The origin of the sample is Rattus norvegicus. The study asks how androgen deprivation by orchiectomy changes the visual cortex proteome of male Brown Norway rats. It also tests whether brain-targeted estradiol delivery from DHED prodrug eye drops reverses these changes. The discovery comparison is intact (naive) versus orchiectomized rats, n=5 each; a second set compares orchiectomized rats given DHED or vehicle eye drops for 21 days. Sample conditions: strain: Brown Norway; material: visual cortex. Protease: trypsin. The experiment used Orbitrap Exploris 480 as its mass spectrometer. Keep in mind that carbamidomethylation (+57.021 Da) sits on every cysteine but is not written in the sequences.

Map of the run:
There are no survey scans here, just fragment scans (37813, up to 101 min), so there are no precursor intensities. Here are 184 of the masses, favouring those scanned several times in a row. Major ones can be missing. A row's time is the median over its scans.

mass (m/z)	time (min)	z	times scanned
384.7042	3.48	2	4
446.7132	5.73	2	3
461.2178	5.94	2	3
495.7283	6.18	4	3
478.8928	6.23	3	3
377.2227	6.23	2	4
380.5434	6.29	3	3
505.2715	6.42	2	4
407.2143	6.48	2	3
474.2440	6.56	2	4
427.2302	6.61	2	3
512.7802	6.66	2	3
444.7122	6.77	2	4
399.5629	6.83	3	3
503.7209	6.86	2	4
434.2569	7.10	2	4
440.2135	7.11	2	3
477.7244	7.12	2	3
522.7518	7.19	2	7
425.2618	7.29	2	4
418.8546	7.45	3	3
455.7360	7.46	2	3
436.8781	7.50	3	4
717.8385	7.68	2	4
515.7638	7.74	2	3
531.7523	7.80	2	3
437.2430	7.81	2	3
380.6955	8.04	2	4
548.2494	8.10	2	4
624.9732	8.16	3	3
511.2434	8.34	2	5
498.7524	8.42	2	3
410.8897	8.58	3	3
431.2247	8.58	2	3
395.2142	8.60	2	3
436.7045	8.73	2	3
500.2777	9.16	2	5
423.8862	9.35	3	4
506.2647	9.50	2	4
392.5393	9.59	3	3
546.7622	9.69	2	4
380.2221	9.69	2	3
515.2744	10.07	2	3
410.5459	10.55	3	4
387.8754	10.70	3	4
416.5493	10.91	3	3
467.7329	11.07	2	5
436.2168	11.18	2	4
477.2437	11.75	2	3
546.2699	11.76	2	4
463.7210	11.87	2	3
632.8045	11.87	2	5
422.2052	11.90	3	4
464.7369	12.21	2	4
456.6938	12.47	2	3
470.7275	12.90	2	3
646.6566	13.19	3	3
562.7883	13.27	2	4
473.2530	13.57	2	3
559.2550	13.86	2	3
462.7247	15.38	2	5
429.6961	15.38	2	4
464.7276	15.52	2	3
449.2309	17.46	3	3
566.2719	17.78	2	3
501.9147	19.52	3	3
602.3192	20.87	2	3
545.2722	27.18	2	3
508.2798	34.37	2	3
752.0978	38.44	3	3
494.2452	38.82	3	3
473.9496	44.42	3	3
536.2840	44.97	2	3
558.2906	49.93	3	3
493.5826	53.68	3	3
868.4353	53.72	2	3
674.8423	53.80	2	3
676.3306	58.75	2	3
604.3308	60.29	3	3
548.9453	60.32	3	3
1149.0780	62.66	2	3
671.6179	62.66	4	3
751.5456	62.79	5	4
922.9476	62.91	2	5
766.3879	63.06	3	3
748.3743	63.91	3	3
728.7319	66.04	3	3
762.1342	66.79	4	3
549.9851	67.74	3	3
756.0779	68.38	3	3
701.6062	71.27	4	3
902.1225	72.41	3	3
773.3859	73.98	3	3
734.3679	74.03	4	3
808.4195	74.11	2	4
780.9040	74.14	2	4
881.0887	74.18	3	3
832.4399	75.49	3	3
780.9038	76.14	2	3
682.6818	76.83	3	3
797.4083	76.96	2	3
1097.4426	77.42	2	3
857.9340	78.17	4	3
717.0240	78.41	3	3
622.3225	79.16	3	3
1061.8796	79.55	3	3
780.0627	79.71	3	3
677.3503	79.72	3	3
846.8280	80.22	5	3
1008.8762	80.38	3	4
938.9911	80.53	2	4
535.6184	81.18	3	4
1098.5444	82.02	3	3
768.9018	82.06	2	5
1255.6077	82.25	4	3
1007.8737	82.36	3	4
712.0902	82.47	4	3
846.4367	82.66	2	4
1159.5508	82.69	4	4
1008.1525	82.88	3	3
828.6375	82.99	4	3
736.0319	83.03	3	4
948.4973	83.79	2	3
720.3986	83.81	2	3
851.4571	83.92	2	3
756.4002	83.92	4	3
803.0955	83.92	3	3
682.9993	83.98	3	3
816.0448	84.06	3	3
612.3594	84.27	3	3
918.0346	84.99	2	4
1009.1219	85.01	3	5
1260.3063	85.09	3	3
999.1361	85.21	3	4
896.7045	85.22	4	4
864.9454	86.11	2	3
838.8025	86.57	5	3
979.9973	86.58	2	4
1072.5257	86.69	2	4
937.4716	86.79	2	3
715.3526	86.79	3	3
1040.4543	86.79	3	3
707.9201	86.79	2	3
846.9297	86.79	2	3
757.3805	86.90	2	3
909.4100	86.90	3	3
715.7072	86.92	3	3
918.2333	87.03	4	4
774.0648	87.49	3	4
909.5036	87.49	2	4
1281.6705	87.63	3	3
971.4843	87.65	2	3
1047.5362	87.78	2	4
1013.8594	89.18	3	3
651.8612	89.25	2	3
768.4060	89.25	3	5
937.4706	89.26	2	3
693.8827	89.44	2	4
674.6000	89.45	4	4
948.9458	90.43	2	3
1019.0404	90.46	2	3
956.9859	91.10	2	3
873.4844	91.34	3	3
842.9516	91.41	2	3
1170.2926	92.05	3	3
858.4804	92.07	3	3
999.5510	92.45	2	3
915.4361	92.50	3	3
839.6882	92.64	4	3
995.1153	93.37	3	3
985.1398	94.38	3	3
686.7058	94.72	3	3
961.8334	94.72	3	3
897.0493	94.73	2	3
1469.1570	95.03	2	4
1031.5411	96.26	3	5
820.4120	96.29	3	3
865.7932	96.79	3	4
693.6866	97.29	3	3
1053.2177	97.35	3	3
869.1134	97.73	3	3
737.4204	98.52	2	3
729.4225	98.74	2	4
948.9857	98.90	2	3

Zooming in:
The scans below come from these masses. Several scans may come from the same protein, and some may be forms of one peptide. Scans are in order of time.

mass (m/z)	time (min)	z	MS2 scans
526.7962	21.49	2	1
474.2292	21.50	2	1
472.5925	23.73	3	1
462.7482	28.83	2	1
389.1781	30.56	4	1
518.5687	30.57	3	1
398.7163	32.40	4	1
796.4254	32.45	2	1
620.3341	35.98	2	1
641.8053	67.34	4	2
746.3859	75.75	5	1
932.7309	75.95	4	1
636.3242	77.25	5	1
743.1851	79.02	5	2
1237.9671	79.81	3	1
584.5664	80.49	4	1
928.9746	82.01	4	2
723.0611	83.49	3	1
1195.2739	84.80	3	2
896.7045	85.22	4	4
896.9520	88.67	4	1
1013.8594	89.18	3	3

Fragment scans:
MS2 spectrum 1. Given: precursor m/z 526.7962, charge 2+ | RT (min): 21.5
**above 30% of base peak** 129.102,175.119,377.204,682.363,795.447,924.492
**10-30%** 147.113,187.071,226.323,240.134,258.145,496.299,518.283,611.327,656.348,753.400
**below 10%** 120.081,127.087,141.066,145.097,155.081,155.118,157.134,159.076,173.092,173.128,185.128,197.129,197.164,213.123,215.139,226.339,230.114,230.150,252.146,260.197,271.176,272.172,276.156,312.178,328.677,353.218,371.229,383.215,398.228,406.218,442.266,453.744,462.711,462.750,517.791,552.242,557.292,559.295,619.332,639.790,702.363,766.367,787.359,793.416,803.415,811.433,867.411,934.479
Rank 1: KELADIAHR
Reliability: very strong, 99%
From: Fructose-bisphosphate aldolase A (Aldoa, P05065)
Ion assignments: 795.447: y7, 924.492: y8, 682.363: y6, 175.119: y1, 496.299: y4, 240.134: b2-H2O, 611.327: y5, 518.283: prec-NH3++, 187.071: internal AD, 258.145: b2, 383.215: y3, 353.218: b3-H2O, 371.229: b3, 213.123: b4-NH3++, 312.178: y2, 159.076: internal AD-CO, 557.292: b5, 517.791: prec-H2O++, 453.744: y8-H2O++, 398.228: y7++, 462.750: y8++, 442.266: b4, 157.134: internal LA-CO, 185.128: internal LA, 230.150: a2

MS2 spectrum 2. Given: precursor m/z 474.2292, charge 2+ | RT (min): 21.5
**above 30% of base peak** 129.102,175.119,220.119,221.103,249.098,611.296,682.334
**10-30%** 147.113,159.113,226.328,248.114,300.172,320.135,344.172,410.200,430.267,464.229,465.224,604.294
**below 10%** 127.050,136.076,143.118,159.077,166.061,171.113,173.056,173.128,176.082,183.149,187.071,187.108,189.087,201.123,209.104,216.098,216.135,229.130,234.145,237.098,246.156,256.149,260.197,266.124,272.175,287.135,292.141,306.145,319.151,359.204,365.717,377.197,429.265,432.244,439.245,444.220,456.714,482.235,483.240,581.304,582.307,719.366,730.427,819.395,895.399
Rank 1: QHAFSMAR
Reliability: very strong, 99%
From: Synapsin-1 (Syn1, P09951)
Ion assignments: 175.119: y1, 682.334: y6, 249.098: b2-NH3, 611.296: y5, 248.114: b2-H2O, 464.229: y4, 465.224: prec-H2O++, 320.135: b3-NH3, 410.200: y7++, 229.130: y2-NH3, 319.151: b3-H2O, 209.104: internal HA, 266.124: b2, 377.197: y3, 819.395: y7, 246.156: y2, 306.145: internal AFS

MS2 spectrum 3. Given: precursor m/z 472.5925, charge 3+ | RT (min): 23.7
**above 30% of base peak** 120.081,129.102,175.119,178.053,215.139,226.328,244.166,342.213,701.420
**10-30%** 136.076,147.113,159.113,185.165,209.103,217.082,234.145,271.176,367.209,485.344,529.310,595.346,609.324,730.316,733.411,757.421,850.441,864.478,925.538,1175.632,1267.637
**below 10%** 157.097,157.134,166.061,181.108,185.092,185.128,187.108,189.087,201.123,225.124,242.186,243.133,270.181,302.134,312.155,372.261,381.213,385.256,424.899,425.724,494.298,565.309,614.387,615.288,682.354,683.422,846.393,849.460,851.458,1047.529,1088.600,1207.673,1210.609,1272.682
Rank 1: AHKLDNKDLFSK
Reliability: very strong, 99%
From: Copine-6 (Cpne6, A6KH05)
Ion assignments: 129.102: y1-H2O, 120.081: Imm-F, 209.103: b2, 147.113: y1, 234.145: y2, 609.324: y5, 851.458: y7, 181.108: a2, 565.309: b5, 1207.673: y10, 381.213: y3, 494.298: y4

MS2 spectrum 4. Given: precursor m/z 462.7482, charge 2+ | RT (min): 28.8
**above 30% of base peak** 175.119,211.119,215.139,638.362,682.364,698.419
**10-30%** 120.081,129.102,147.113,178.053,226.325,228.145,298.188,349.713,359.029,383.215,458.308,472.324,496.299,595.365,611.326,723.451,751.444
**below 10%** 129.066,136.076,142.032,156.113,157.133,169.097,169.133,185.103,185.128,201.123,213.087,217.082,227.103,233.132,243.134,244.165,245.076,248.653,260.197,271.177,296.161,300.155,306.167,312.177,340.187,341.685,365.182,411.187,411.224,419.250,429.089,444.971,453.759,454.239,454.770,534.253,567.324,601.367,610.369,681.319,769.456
Against scan 1, the neutral mass is about 128.10 Da lighter. Shared peaks include scan 1's y1, y2, y3, y4, y5 and y6. Shifted by that mass: scan 1's b3 to 243.134 (b2 here).
Rank 1: ELADIAHR
Reliability: very strong, 99%
From: Fructose-bisphosphate aldolase A (Aldoa, P05065)
Ion assignments: 175.119: y1, 215.139: a2, 682.364: y6, 496.299: y4, 383.215: y3, 611.326: y5, 454.239: prec-NH3++, 312.177: y2, 243.134: b2, 411.187: b4-H2O, 341.685: y6++, 296.161: b3-H2O, 300.155: internal LAD, 248.653: y4++, 306.167: y5++

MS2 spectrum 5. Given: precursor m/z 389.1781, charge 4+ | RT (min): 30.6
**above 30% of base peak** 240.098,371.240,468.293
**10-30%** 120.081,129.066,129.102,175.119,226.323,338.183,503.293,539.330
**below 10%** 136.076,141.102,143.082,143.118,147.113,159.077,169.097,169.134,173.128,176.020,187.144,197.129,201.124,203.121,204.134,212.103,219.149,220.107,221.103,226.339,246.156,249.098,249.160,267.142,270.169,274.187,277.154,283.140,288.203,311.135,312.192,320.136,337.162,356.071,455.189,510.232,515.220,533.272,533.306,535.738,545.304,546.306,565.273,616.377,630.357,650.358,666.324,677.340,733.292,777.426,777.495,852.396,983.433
Against scan 2, the neutral mass is about 606.24 Da heavier. Shared peaks include scan 2's y1. Shifted by that mass: that scan's y2 to 852.396 (y7 here), y3 to 983.433 (y8 here).
Rank 1: QHAFSMARN[+0.9840]GDYR
Reliability: strong, 90%
From: Synapsin-1 (Syn1, P09951)
Ion assignments: 120.081: Imm-F, 338.183: y2, 175.119: y1, 136.076: Imm-Y, 249.098: b2-NH3, 320.136: b3-NH3, 852.396: y7, 510.232: y4, 337.162: b3, 983.433: y8, 535.738: y9++

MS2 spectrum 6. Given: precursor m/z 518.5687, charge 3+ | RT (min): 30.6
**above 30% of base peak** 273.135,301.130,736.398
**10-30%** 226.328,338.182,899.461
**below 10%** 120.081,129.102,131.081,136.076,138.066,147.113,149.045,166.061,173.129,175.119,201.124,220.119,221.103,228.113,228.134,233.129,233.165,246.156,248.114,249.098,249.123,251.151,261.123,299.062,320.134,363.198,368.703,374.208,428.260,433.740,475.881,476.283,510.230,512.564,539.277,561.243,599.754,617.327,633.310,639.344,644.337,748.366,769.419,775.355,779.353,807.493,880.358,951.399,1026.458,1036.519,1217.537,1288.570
Rank 1: QHAFSMARN[+0.9840]GDYR
Reliability: weak, 40%
Runners-up: other (weak, 60%)
From: Synapsin-1 (Syn1, P09951), if the peptide is right
Ion assignments: 338.182: y2, 175.119: y1, 120.081: Imm-F, 136.076: Imm-Y, 249.098: b2-NH3, 1288.570: y11, 248.114: b2-H2O, 1217.537: y10, 320.134: b3-NH3, 475.881: y12+++, 512.564: prec-H2O+++, 510.230: y4, 1026.458: b9-H2O, 599.754: b11-H2O++

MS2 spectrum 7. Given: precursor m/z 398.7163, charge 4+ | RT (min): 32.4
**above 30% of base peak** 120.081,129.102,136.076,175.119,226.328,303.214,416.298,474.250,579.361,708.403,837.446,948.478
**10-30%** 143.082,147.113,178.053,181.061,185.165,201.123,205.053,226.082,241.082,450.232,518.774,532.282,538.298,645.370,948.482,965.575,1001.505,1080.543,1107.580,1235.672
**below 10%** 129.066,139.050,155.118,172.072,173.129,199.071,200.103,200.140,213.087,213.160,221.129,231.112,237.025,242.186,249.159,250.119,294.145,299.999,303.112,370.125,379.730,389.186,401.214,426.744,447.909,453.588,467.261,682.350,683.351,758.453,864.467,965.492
Rank 1: ENLKAAQEEYIKR
Reliability: very strong, 99%
From: Fructose-bisphosphate aldolase A (Aldoa, P05065)
Ion assignments: 948.478: y7-NH3, 136.076: Imm-Y, 579.361: y4, 175.119: y1, 303.214: y2, 474.250: y7-H2O++, 416.298: y3, 708.403: y5, 837.446: y6, 1235.672: y10, 538.298: b5-H2O, 1107.580: y9, 226.082: b2-H2O, 518.774: y8++, 143.082: internal AA, 200.140: y3-NH3++, 242.186: internal LK, 467.261: b4-H2O, 200.103: internal AQ

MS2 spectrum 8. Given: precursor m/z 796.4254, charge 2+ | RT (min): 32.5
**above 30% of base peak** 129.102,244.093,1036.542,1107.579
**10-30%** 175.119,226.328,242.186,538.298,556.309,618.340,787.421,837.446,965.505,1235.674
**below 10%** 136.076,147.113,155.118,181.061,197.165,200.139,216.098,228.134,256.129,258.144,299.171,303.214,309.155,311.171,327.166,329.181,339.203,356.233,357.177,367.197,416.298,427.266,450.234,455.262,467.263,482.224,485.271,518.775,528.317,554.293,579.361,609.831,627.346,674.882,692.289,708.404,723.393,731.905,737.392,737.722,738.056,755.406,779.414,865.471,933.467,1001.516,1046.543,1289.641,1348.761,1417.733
The same neutral mass as scan 7, in a different charge state and at about the same time. The peaks in common include scan 7's y2, y3, y4, y5, y6, y8++, y9 and y10.
Rank 1: ENLKAAQEEYIKR
Reliability: very strong, 99%
From: Fructose-bisphosphate aldolase A (Aldoa, P05065)
Ion assignments: 1107.579: y9, 1036.542: y8, 244.093: b2, 1235.674: y10, 175.119: y1, 787.421: prec-H2O++, 618.340: y10++, 965.505: y7, 538.298: b5-H2O, 837.446: y6, 242.186: internal LK, 556.309: b5, 357.177: b3, 708.404: y5, 674.882: y11++, 579.361: y4, 303.214: y2, 731.905: y12++, 1348.761: y11, 627.346: b6, 416.298: y3, 216.098: a2, 228.134: internal NL, 200.139: internal KA, 737.392: b7-H2O, 467.263: b4-H2O, 485.271: b4, 609.831: y10-NH3++, 528.317: a5, 554.293: y9++, 136.076: Imm-Y, 329.181: a3, 723.393: y12-NH3++, 518.775: y8++, 1289.641: b11, 755.406: b7, 1417.733: b12, 427.266: internal NLKA

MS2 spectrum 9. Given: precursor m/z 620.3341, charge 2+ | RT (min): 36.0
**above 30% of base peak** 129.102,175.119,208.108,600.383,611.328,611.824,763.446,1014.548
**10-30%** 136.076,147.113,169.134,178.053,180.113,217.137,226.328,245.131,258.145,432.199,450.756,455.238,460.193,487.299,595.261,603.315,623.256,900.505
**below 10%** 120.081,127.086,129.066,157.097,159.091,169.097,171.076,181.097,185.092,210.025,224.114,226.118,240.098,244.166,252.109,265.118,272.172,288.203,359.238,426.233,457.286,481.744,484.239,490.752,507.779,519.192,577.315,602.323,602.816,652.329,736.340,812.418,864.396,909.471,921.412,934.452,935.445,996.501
Rank 1: QPNHYLQALR
Reliability: very strong, 99%
From: Copine-6 (Cpne6, A6KH05)
Ion assignments: 611.824: prec-NH3++, 611.328: prec-H2O++, 175.119: y1, 763.446: y6, 600.383: y5, 208.108: b2-H2O, 1014.548: y8, 136.076: Imm-Y, 487.299: y4, 460.193: b4-NH3, 900.505: y7, 450.756: y7++, 623.256: b5-NH3, 736.340: b6-NH3, 359.238: y3, 864.396: b7-NH3, 935.445: b8-NH3, 226.118: b2, 507.779: y8++, 252.109: internal NH, 288.203: y2, 934.452: b8-H2O, 224.114: internal NH-CO

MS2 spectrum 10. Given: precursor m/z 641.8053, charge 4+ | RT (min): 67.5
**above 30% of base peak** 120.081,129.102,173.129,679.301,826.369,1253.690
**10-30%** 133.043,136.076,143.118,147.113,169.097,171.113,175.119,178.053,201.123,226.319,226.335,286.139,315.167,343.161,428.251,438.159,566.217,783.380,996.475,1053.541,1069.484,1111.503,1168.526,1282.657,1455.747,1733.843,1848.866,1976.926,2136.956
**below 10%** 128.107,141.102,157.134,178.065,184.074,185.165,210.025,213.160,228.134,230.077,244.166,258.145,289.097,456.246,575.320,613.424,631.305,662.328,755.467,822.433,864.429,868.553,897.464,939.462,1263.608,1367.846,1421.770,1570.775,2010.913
Rank 1: TVGGICQDYDSDKRFPAFGFGAR
Reliability: very strong, 99%
From: Copine-6 (Cpne6, A6KH05)
Ion assignments: 173.129: a2, 1253.690: y11, 120.081: Imm-F, 2136.956: y18, 136.076: Imm-Y, 1848.866: y16, 201.123: b2, 428.251: b5, 133.043: Imm-C(cam), 1976.926: y17, 1455.747: y13, 1733.843: y15, 315.167: b4, 175.119: y1, 228.134: internal GGI, 1570.775: y14, 822.433: y8, 258.145: b3

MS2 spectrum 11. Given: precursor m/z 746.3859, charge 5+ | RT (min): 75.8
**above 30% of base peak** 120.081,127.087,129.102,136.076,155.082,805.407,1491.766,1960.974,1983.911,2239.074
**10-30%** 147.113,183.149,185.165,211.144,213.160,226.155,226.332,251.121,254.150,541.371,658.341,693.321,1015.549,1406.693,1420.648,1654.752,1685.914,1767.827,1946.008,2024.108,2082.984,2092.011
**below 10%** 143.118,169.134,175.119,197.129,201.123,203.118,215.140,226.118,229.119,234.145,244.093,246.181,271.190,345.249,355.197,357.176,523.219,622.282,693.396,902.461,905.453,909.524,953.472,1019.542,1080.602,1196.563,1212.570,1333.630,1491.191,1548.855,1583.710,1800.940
Rank 1: KLGTEEFPLIDQTFYPNHKEM[+15.9949]LSSTTYPVVVK
Reliability: strong, 90%
From: Synapsin-1 (Syn1, P09951)
Ion assignments: 120.081: Imm-F, 129.102: y1-H2O, 136.076: Imm-Y, 805.407: b7, 658.341: b6, 147.113: y1, 541.371: y5, 1015.549: b9, 1946.008: y17, 246.181: y2, 357.176: internal IDQ, 902.461: b8, 271.190: y5++, 1080.602: y10, 345.249: y3

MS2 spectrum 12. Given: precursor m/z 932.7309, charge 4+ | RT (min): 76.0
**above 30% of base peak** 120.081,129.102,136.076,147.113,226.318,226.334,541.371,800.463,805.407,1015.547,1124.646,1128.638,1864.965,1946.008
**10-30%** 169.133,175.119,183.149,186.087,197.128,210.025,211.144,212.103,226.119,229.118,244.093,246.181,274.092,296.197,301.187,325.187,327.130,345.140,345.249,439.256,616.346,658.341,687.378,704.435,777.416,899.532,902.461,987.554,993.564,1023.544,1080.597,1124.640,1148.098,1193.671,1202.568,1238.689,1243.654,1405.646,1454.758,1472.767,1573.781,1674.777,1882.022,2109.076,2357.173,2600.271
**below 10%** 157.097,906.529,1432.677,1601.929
Same neutral mass as scan 11, at another charge and at about the same time. Recurring here: scan 11's b8, b9, y1, y2, y3, y5, y10 and y17.
Rank 1: KLGTEEFPLIDQTFYPNHKEM[+15.9949]LSSTTYPVVVK
Reliability: very strong, 99%
From: Synapsin-1 (Syn1, P09951)
Ion assignments: 129.102: y1-H2O, 1015.547: b9, 805.407: b7, 120.081: Imm-F, 1946.008: y17, 541.371: y5, 1128.638: b10, 136.076: Imm-Y, 147.113: y1, 902.461: b8, 1243.654: b11, 246.181: y2, 439.256: internal PLID, 993.564: y9, 244.093: internal DQ, 2109.076: y18, 1080.597: y10, 704.435: y6, 345.249: y3, 658.341: b6, 327.130: internal DQT-H2O, 296.197: internal PVV, 197.128: internal PV, 183.149: internal PL-CO, 211.144: internal PL, 1454.758: b13-H2O, 212.103: internal PN, 987.554: a9, 2600.271: y22, 1472.767: b13, 777.416: a7, 169.133: internal PV-CO, 2357.173: y20, 229.118: internal ID, 1193.671: y11, 345.140: internal DQT, 906.529: y8
Probable second peptide in the scan: NASNTEKLTDQVMQNPQVLAALQER/3 at m/z 933.48, with 175.119: y1, 186.087: b2, 616.346: y5, 687.378: y6, 800.463: y7, 899.532: y8, 1124.640: y10, 1202.568: b11, 1238.689: y11, 1432.677: b13, 1674.777: b15

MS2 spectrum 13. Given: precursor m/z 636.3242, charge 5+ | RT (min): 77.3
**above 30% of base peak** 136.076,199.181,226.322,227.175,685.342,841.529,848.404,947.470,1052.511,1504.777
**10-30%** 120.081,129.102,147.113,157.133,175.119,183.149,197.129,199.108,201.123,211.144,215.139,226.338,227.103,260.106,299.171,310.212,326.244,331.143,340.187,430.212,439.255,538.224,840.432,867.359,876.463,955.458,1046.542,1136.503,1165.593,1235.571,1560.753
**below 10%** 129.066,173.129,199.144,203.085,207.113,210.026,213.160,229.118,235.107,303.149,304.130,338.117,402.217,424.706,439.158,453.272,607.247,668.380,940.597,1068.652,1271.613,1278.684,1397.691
Rank 1: YASICQQN[+0.9840]GIVPIVEPEILPDGDHDLKR
Reliability: moderate, 80%
Runners-up: YASICQ[+0.9840]QNGIVPIVEPEILPDGDHDLKR (very weak, 5%); other (very weak, 15%)
The peaks do not settle the modification site.
From: Fructose-bisphosphate aldolase A (Aldoa, P05065) (or a close relative)
Ion assignments (first sequence): 1052.511: y9, 136.076: Imm-Y, 1504.777: y13, 340.187: internal PEI, 840.432: y7, 175.119: y1, 1165.593: y10, 310.212: internal IVP, 1235.571: b11, 439.255: internal PIVE, 955.458: y8, 1136.503: b10, 668.380: y5, 235.107: b2, 1278.684: y11, 207.113: a2, 304.130: b3-H2O, 453.272: internal PEIL

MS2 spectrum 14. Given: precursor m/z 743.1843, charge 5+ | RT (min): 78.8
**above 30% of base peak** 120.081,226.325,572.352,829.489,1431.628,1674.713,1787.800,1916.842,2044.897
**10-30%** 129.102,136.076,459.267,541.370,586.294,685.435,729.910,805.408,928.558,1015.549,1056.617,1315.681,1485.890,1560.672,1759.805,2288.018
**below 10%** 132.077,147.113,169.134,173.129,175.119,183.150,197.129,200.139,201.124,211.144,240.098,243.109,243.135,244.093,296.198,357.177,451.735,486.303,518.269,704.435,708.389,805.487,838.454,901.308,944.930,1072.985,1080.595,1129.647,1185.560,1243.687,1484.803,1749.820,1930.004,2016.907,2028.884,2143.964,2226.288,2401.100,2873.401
Against scan 11, this peptide measures about 16.01 Da lighter. Recurring here: scan 11's b7, b9, y1, y5 and y10. Shifted by that mass: that scan's y17 to 1930.004.
Rank 1: KLGTEEFPLIDQTFYPNHKEMLSSTTYPVVVK
Reliability: strong, 90%
From: Synapsin-1 (Syn1, P09951)
Ion assignments: 120.081: Imm-F, 136.076: Imm-Y, 805.408: b7, 129.102: y1-H2O, 541.370: y5, 1015.549: b9, 147.113: y1, 1930.004: y17, 1080.595: y10, 173.129: y3++, 805.487: y7, 451.735: b8++, 704.435: y6
Probable second peptide in the scan: RVTNDARENEMDENLEQVSGIIGNLR/4 at m/z 743.87, with 175.119: y1, 459.267: y4, 572.352: y5, 586.294: b5, 685.435: y6, 829.489: y8, 928.558: y9, 1056.617: y10, 1185.560: b10, 1431.628: b12, 1560.672: b13, 1674.713: b14, 1787.800: b15, 1916.842: b16, 2044.897: b17, 2143.964: b18, 2288.018: b20, 2401.100: b21

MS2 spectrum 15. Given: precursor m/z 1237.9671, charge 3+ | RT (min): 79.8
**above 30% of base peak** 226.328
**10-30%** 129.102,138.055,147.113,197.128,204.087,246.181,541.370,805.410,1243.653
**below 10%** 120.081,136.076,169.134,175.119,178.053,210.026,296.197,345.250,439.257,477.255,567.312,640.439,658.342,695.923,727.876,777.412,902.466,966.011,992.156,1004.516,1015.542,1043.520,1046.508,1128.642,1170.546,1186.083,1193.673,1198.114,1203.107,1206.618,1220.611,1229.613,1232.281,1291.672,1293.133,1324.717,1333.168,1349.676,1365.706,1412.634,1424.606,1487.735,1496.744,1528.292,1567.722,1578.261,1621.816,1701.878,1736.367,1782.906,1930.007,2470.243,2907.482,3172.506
Same neutral mass as scan 14, in a different charge state. Shared peaks include that scan's b7, b9, y1, y5 and y17.
Rank 1: KLGTEEFPLIDQTFYPNHKEMLSSTTYPVVVK
Reliability: strong, 90%
From: Synapsin-1 (Syn1, P09951)
Ion assignments: 129.102: y1-H2O, 541.370: y5, 805.410: b7, 246.181: y2, 147.113: y1, 1243.653: b11, 136.076: Imm-Y, 2907.482: y25, 345.250: y3, 296.197: internal PVV, 1015.542: b9, 1782.906: b15, 658.342: b6, 1930.007: y17, 120.081: Imm-F, 1232.281: prec-NH3+++, 567.312: internal PLIDQ, 439.257: internal PLID, 1186.083: b20-NH3++, 1128.642: b10, 777.412: a7, 1324.717: y12, 1701.878: y15-NH3, 1193.673: y11, 902.466: b8, 727.876: b13-H2O++, 477.255: internal PNHK

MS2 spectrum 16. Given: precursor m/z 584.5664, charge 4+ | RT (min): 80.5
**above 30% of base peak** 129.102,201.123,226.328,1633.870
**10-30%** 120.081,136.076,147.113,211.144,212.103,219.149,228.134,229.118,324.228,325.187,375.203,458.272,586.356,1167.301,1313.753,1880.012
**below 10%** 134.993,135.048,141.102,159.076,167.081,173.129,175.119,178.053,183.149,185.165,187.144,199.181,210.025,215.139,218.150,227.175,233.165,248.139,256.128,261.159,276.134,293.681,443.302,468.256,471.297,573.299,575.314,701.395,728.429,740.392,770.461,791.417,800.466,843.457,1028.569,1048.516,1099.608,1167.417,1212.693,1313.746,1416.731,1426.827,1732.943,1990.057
Rank 1: DIVQFVPFRDFKDAAPSALAK
Reliability: strong, 90%
From: Copine-6 (Cpne6, A6KH05)
Ion assignments: 201.123: a2, 1633.870: y15, 129.102: y1-H2O, 229.118: b2, 120.081: Imm-F, 586.356: y6, 147.113: y1, 375.203: internal VQF, 1880.012: y17, 471.297: y5-H2O, 218.150: y2, 843.457: y9, 1732.943: y16, 256.128: internal APS, 728.429: y8, 1990.057: y18-H2O, 293.681: y6++, 791.417: internal PFRDFK

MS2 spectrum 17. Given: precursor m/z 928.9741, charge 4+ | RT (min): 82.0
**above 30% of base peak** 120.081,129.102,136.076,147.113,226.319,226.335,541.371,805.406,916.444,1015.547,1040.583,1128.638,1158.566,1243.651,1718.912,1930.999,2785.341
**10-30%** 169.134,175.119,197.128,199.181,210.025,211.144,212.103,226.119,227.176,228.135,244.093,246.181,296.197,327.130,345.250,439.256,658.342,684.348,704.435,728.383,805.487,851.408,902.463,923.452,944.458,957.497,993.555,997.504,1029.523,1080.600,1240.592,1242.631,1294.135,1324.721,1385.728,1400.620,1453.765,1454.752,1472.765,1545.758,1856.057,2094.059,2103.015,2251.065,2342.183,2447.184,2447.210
Relative to scan 14, this peptide measures about 0.98 Da heavier. Recurring here: scan 14's b7, b9, y1, y5, y6, y7 and y10. Shifted by that mass: scan 14's y17 to 1930.999.
Rank 1: KLGTEEFPLIDQTFYPN[+0.9840]HKEMLSSTTYPVVVK
Reliability: strong, 90%
From: Synapsin-1 (Syn1, P09951)
Ion assignments: 129.102: y1-H2O, 1015.547: b9, 805.406: b7, 1930.999: y17, 120.081: Imm-F, 1243.651: b11, 541.371: y5, 136.076: Imm-Y, 1718.912: y15, 147.113: y1, 1128.638: b10, 1080.600: y10, 197.128: internal PV, 227.176: internal LI, 169.134: internal PV-CO, 658.342: b6, 199.181: internal LI-CO, 1454.752: y25++, 439.256: internal PLID, 1472.765: b13, 296.197: internal PVV, 244.093: internal DQ, 993.555: y9, 246.181: y2, 211.144: internal PL, 2094.059: y18, 957.497: y17-NH3++, 345.250: y3, 1324.721: y12, 902.463: b8, 704.435: y6, 805.487: y7, 1453.765: y13, 2342.183: y20

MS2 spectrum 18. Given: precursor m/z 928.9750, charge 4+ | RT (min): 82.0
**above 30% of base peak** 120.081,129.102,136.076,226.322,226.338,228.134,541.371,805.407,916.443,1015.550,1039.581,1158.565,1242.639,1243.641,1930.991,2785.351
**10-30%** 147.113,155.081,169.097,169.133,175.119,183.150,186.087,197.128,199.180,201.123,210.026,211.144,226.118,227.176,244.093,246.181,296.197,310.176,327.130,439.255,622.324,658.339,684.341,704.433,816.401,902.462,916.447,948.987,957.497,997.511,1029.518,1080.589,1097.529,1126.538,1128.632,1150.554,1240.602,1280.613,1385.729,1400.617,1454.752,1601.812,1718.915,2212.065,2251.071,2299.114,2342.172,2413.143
Same precursor as scan 17 and at about the same time. Shared peaks include that scan's y2, y5, y6, y10, y15, y17, y20 and y25++.
Rank 1: KLGTEEFPLIDQTFYPN[+0.9840]HKEMLSSTTYPVVVK
Reliability: moderate, 75%
Runners-up: other (very weak, 25%)
From: Synapsin-1 (Syn1, P09951), if the peptide is right
Ion assignments: 129.102: y1-H2O, 1015.550: b9, 805.407: b7, 1930.991: y17, 120.081: Imm-F, 136.076: Imm-Y, 541.371: y5, 147.113: y1, 1718.915: y15, 1128.632: b10, 658.339: b6, 957.497: y17-NH3++, 246.181: y2, 902.462: b8, 1454.752: y25++, 1080.589: y10, 1601.812: b14-H2O, 704.433: y6, 2342.172: y20, 439.255: internal PLID, 296.197: internal PVV

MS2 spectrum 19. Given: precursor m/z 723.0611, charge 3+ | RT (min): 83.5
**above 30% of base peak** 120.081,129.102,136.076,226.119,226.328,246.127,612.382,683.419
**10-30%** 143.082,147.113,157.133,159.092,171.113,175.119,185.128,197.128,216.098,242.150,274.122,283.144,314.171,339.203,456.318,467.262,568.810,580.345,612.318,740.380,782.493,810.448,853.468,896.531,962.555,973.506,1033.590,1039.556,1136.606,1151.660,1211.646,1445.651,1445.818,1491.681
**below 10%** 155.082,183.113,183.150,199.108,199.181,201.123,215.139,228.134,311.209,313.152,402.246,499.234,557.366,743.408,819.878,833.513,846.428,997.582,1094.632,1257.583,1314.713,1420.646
Rank 1: CLPQIQLYGPTNVAPIINR
Reliability: very strong, 99%
From: Copine-6 (Cpne6, A6KH05)
Ion assignments: 612.382: y5, 683.419: y6, 136.076: Imm-Y, 246.127: a2, 782.493: y7, 1151.660: y11, 175.119: y1, 339.203: internal LPQ, 896.531: y8, 274.122: b2, 467.262: internal PQIQ, 612.318: b5, 853.468: b7, 580.345: internal PQIQL, 740.380: b6, 1094.632: y10, 1314.713: y12, 499.234: b4, 997.582: y9, 402.246: y3, 313.152: internal PTN, 743.408: internal PQIQLY
Probable second peptide in the scan: ALEVAEYLTPVLK/2 at m/z 723.42, with 147.113: y1, 185.128: b2, 314.171: b3, 456.318: y4, 557.366: y5, 833.513: y7, 962.555: y8, 1033.590: y9

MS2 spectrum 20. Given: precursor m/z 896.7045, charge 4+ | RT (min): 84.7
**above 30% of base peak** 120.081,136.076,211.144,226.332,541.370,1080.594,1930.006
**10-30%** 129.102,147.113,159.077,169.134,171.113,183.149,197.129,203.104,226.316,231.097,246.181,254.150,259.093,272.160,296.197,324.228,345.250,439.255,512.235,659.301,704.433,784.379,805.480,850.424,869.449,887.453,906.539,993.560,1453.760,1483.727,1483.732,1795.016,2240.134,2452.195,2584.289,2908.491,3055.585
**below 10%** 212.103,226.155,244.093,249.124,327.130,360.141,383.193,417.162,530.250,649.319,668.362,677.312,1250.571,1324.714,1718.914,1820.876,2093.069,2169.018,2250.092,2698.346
Relative to scan 15, this peptide measures about 128.09 Da lighter. Shared peaks include scan 15's y1, y2, y3, y5, y12 and y17. Shifted by that mass: scan 15's b6 to 530.250 (b5 here), b7 to 677.312 (b6 here), b9 to 887.453 (b8 here).
Rank 1: LGTEEFPLIDQTFYPNHKEMLSSTTYPVVVK
Reliability: very strong, 99%
From: Synapsin-1 (Syn1, P09951)
Ion assignments: 120.081: Imm-F, 541.370: y5, 211.144: internal PL, 136.076: Imm-Y, 1930.006: y17, 1080.594: y10, 183.149: internal PL-CO, 129.102: y1-H2O, 147.113: y1, 993.560: y9, 439.255: internal PLID, 246.181: y2, 171.113: b2, 2584.289: y22, 659.301: b6-H2O, 197.129: internal PV, 296.197: internal PVV, 704.433: y6, 805.480: y7, 345.250: y3, 231.097: internal TE, 254.150: b3-H2O, 512.235: b5-H2O, 887.453: b8, 203.104: internal TT, 1453.760: y13, 272.160: b3, 2240.134: y19, 259.093: internal EE, 159.077: internal GT, 324.228: internal PLI, 169.134: internal PV-CO, 249.124: internal TF, 244.093: internal DQ, 677.312: b6, 360.141: internal TEE, 1324.714: y12, 668.362: internal PLIDQT, 212.103: internal PN, 2093.069: y18, 1718.914: y15, 417.162: internal GTEE, 383.193: b4-H2O, 649.319: a6, 530.250: b5

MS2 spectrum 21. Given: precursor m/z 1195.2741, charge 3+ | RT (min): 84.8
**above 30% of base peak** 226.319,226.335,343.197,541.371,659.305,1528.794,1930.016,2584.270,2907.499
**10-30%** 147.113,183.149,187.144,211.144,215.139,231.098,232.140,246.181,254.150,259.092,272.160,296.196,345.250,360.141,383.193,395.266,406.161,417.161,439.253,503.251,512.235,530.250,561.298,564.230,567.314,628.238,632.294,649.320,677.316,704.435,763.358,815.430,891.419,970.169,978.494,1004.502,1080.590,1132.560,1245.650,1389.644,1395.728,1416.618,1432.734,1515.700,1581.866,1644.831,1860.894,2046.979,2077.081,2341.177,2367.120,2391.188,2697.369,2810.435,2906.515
Same neutral mass as scan 20, at another charge and at about the same time. Shared peaks include scan 20's y1, y2, y3, y5, y6, y10, y17 and y22.
Rank 1: LGTEEFPLIDQTFYPNHKEMLSSTTYPVVVK
Reliability: very strong, 98%
From: Synapsin-1 (Syn1, P09951)
Ion assignments: 2907.499: y25, 541.371: y5, 1930.016: y17, 2584.270: y22, 659.305: b6-H2O, 512.235: b5-H2O, 296.196: internal PVV, 383.193: b4-H2O, 530.250: b5, 417.161: internal GTEE, 677.316: b6, 439.253: internal PLID, 147.113: y1, 345.250: y3, 246.181: y2, 2810.435: y24, 2697.369: y23, 254.150: b3-H2O, 649.320: a6, 1080.590: y10, 406.161: internal EEF, 360.141: internal TEE, 272.160: b3, 2341.177: y20, 395.266: internal PVVV, 567.314: internal PLIDQ, 704.435: y6, 1581.866: y14
Probable second peptide in the scan: TLQWDTDPSVLQLQSDSELGR/2 at m/z 1194.59, with 215.139: b2, 232.140: y2, 343.197: b3, 561.298: y5, 763.358: y7, 891.419: y8, 1004.502: y9, 1132.560: y10, 1245.650: y11, 1528.794: y14

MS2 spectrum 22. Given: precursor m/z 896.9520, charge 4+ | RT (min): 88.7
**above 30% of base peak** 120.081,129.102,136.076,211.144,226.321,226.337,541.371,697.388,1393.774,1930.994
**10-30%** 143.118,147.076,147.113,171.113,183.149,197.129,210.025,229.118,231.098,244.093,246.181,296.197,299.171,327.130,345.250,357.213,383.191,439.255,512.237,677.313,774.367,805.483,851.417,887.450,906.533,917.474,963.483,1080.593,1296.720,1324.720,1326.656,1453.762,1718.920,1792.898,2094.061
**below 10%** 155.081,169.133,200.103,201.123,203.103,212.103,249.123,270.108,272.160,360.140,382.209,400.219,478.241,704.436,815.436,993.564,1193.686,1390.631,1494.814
Compared with scan 21, the neutral mass is about 0.98 Da heavier. Recurring here: scan 21's b3, b6, y1, y2, y3, y5, y6 and y10. Shifted by that mass: scan 21's y17 to 1930.994.
Rank 1: LGTEEFPLIDQTFYPN[+0.9840]HKEMLSSTTYPVVVK
Reliability: strong, 95%
From: Synapsin-1 (Syn1, P09951)
Ion assignments: 136.076: Imm-Y, 120.081: Imm-F, 1930.994: y17, 541.371: y5, 129.102: y1-H2O, 211.144: internal PL, 183.149: internal PL-CO, 1080.593: y10, 147.113: y1, 171.113: b2, 1718.920: y15, 1792.898: prec++, 383.191: b4-H2O, 677.313: b6, 439.255: internal PLID, 246.181: y2, 296.197: internal PVV, 231.098: internal TE, 887.450: b8, 345.250: y3, 244.093: internal DQ, 906.533: y8, 1453.762: y13, 197.129: internal PV, 512.237: b5-H2O, 917.474: y16++, 774.367: b7, 143.118: a2, 1324.720: y12, 805.483: y7, 229.118: internal ID, 2094.061: y18, 1326.656: b12-H2O, 272.160: b3, 704.436: y6, 201.123: internal LS, 249.123: internal TF, 478.241: internal PN[+0.9840]HK, 203.103: internal TT, 169.133: internal PV-CO, 1193.686: y11, 360.140: internal TEE, 993.564: y9

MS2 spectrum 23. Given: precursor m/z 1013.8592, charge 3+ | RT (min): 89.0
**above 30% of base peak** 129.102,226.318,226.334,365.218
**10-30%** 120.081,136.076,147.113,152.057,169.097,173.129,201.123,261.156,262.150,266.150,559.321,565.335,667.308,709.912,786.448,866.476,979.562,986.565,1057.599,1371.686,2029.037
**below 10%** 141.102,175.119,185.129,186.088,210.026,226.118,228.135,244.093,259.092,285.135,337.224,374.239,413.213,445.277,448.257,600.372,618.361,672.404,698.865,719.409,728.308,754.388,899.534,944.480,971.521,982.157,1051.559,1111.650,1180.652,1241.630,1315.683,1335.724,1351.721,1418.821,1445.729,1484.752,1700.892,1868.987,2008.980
Rank 1: TVPPAVPGVTFLSGGQSEEEASINLNAINK
Reliability: very strong, 99%
From: Fructose-bisphosphate aldolase A (Aldoa, P05065)
Ion assignments: 365.218: internal VPPA, 129.102: y1-H2O, 786.448: y7, 986.565: y9, 261.156: y2, 120.081: Imm-F, 173.129: a2, 559.321: y5, 565.335: b6, 201.123: b2, 266.150: internal PPA, 147.113: y1, 1057.599: y10, 1315.683: y12, 672.404: y6, 374.239: y3, 445.277: y4, 899.534: y8, 413.213: internal NLNA, 448.257: b5-H2O, 719.409: b8

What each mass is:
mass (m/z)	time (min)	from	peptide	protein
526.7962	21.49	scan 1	KELADIAHR	Aldoa
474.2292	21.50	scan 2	QHAFSMAR	Syn1
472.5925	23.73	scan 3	AHKLDNKDLFSK	Cpne6
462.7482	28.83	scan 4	ELADIAHR	Aldoa
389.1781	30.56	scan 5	QHAFSMARN[+0.9840]GDYR	Syn1
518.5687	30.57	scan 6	QHAFSMARN[+0.9840]GDYR (only a guess)	Syn1, if the peptide is right
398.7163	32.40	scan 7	ENLKAAQEEYIKR	Aldoa
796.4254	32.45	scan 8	ENLKAAQEEYIKR	Aldoa
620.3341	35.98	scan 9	QPNHYLQALR	Cpne6
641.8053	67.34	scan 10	TVGGICQDYDSDKRFPAFGFGAR	Cpne6
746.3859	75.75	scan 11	KLGTEEFPLIDQTFYPNHKEM[+15.9949]LSSTTYPVVVK	Syn1
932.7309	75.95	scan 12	KLGTEEFPLIDQTFYPNHKEM[+15.9949]LSSTTYPVVVK	Syn1
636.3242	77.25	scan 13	YASICQQN[+0.9840]GIVPIVEPEILPDGDHDLKR (site uncertain)	Aldoa (or a close relative)
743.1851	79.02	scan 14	KLGTEEFPLIDQTFYPNHKEMLSSTTYPVVVK	Syn1
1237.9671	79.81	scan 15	KLGTEEFPLIDQTFYPNHKEMLSSTTYPVVVK	Syn1
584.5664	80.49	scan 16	DIVQFVPFRDFKDAAPSALAK	Cpne6
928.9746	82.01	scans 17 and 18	KLGTEEFPLIDQTFYPN[+0.9840]HKEMLSSTTYPVVVK	Syn1
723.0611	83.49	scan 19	CLPQIQLYGPTNVAPIINR	Cpne6
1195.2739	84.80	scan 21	LGTEEFPLIDQTFYPNHKEMLSSTTYPVVVK	Syn1
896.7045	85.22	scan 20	LGTEEFPLIDQTFYPNHKEMLSSTTYPVVVK	Syn1
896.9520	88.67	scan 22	LGTEEFPLIDQTFYPN[+0.9840]HKEMLSSTTYPVVVK	Syn1
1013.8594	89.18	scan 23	TVPPAVPGVTFLSGGQSEEEASINLNAINK	Aldoa

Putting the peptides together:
- Scans 1, 4, 7, 8, 13 and 23: 5 peptides of Fructose-bisphosphate aldolase A (Aldoa, P05065). These scans cover residues 14-22, 174-201, 260-289 and 319-331 of its 364 residues. 1 of the peptides could also come from a close relative.
- Scans 2, 5, 11, 12, 14, 15, 17, 20, 21 and 22: 4 peptides of Synapsin-1 (Syn1, P09951). These scans cover residues 187-199 and 238-269 of its 704 residues. Scans 6 and 18 may belong here too.
- Scans 3, 9, 10, 16 and 19: 5 peptides of Copine-6 (Cpne6, A6KH05). These scans cover residues 160-171, 333-365, 400-418 and 500-520 of its 557 residues.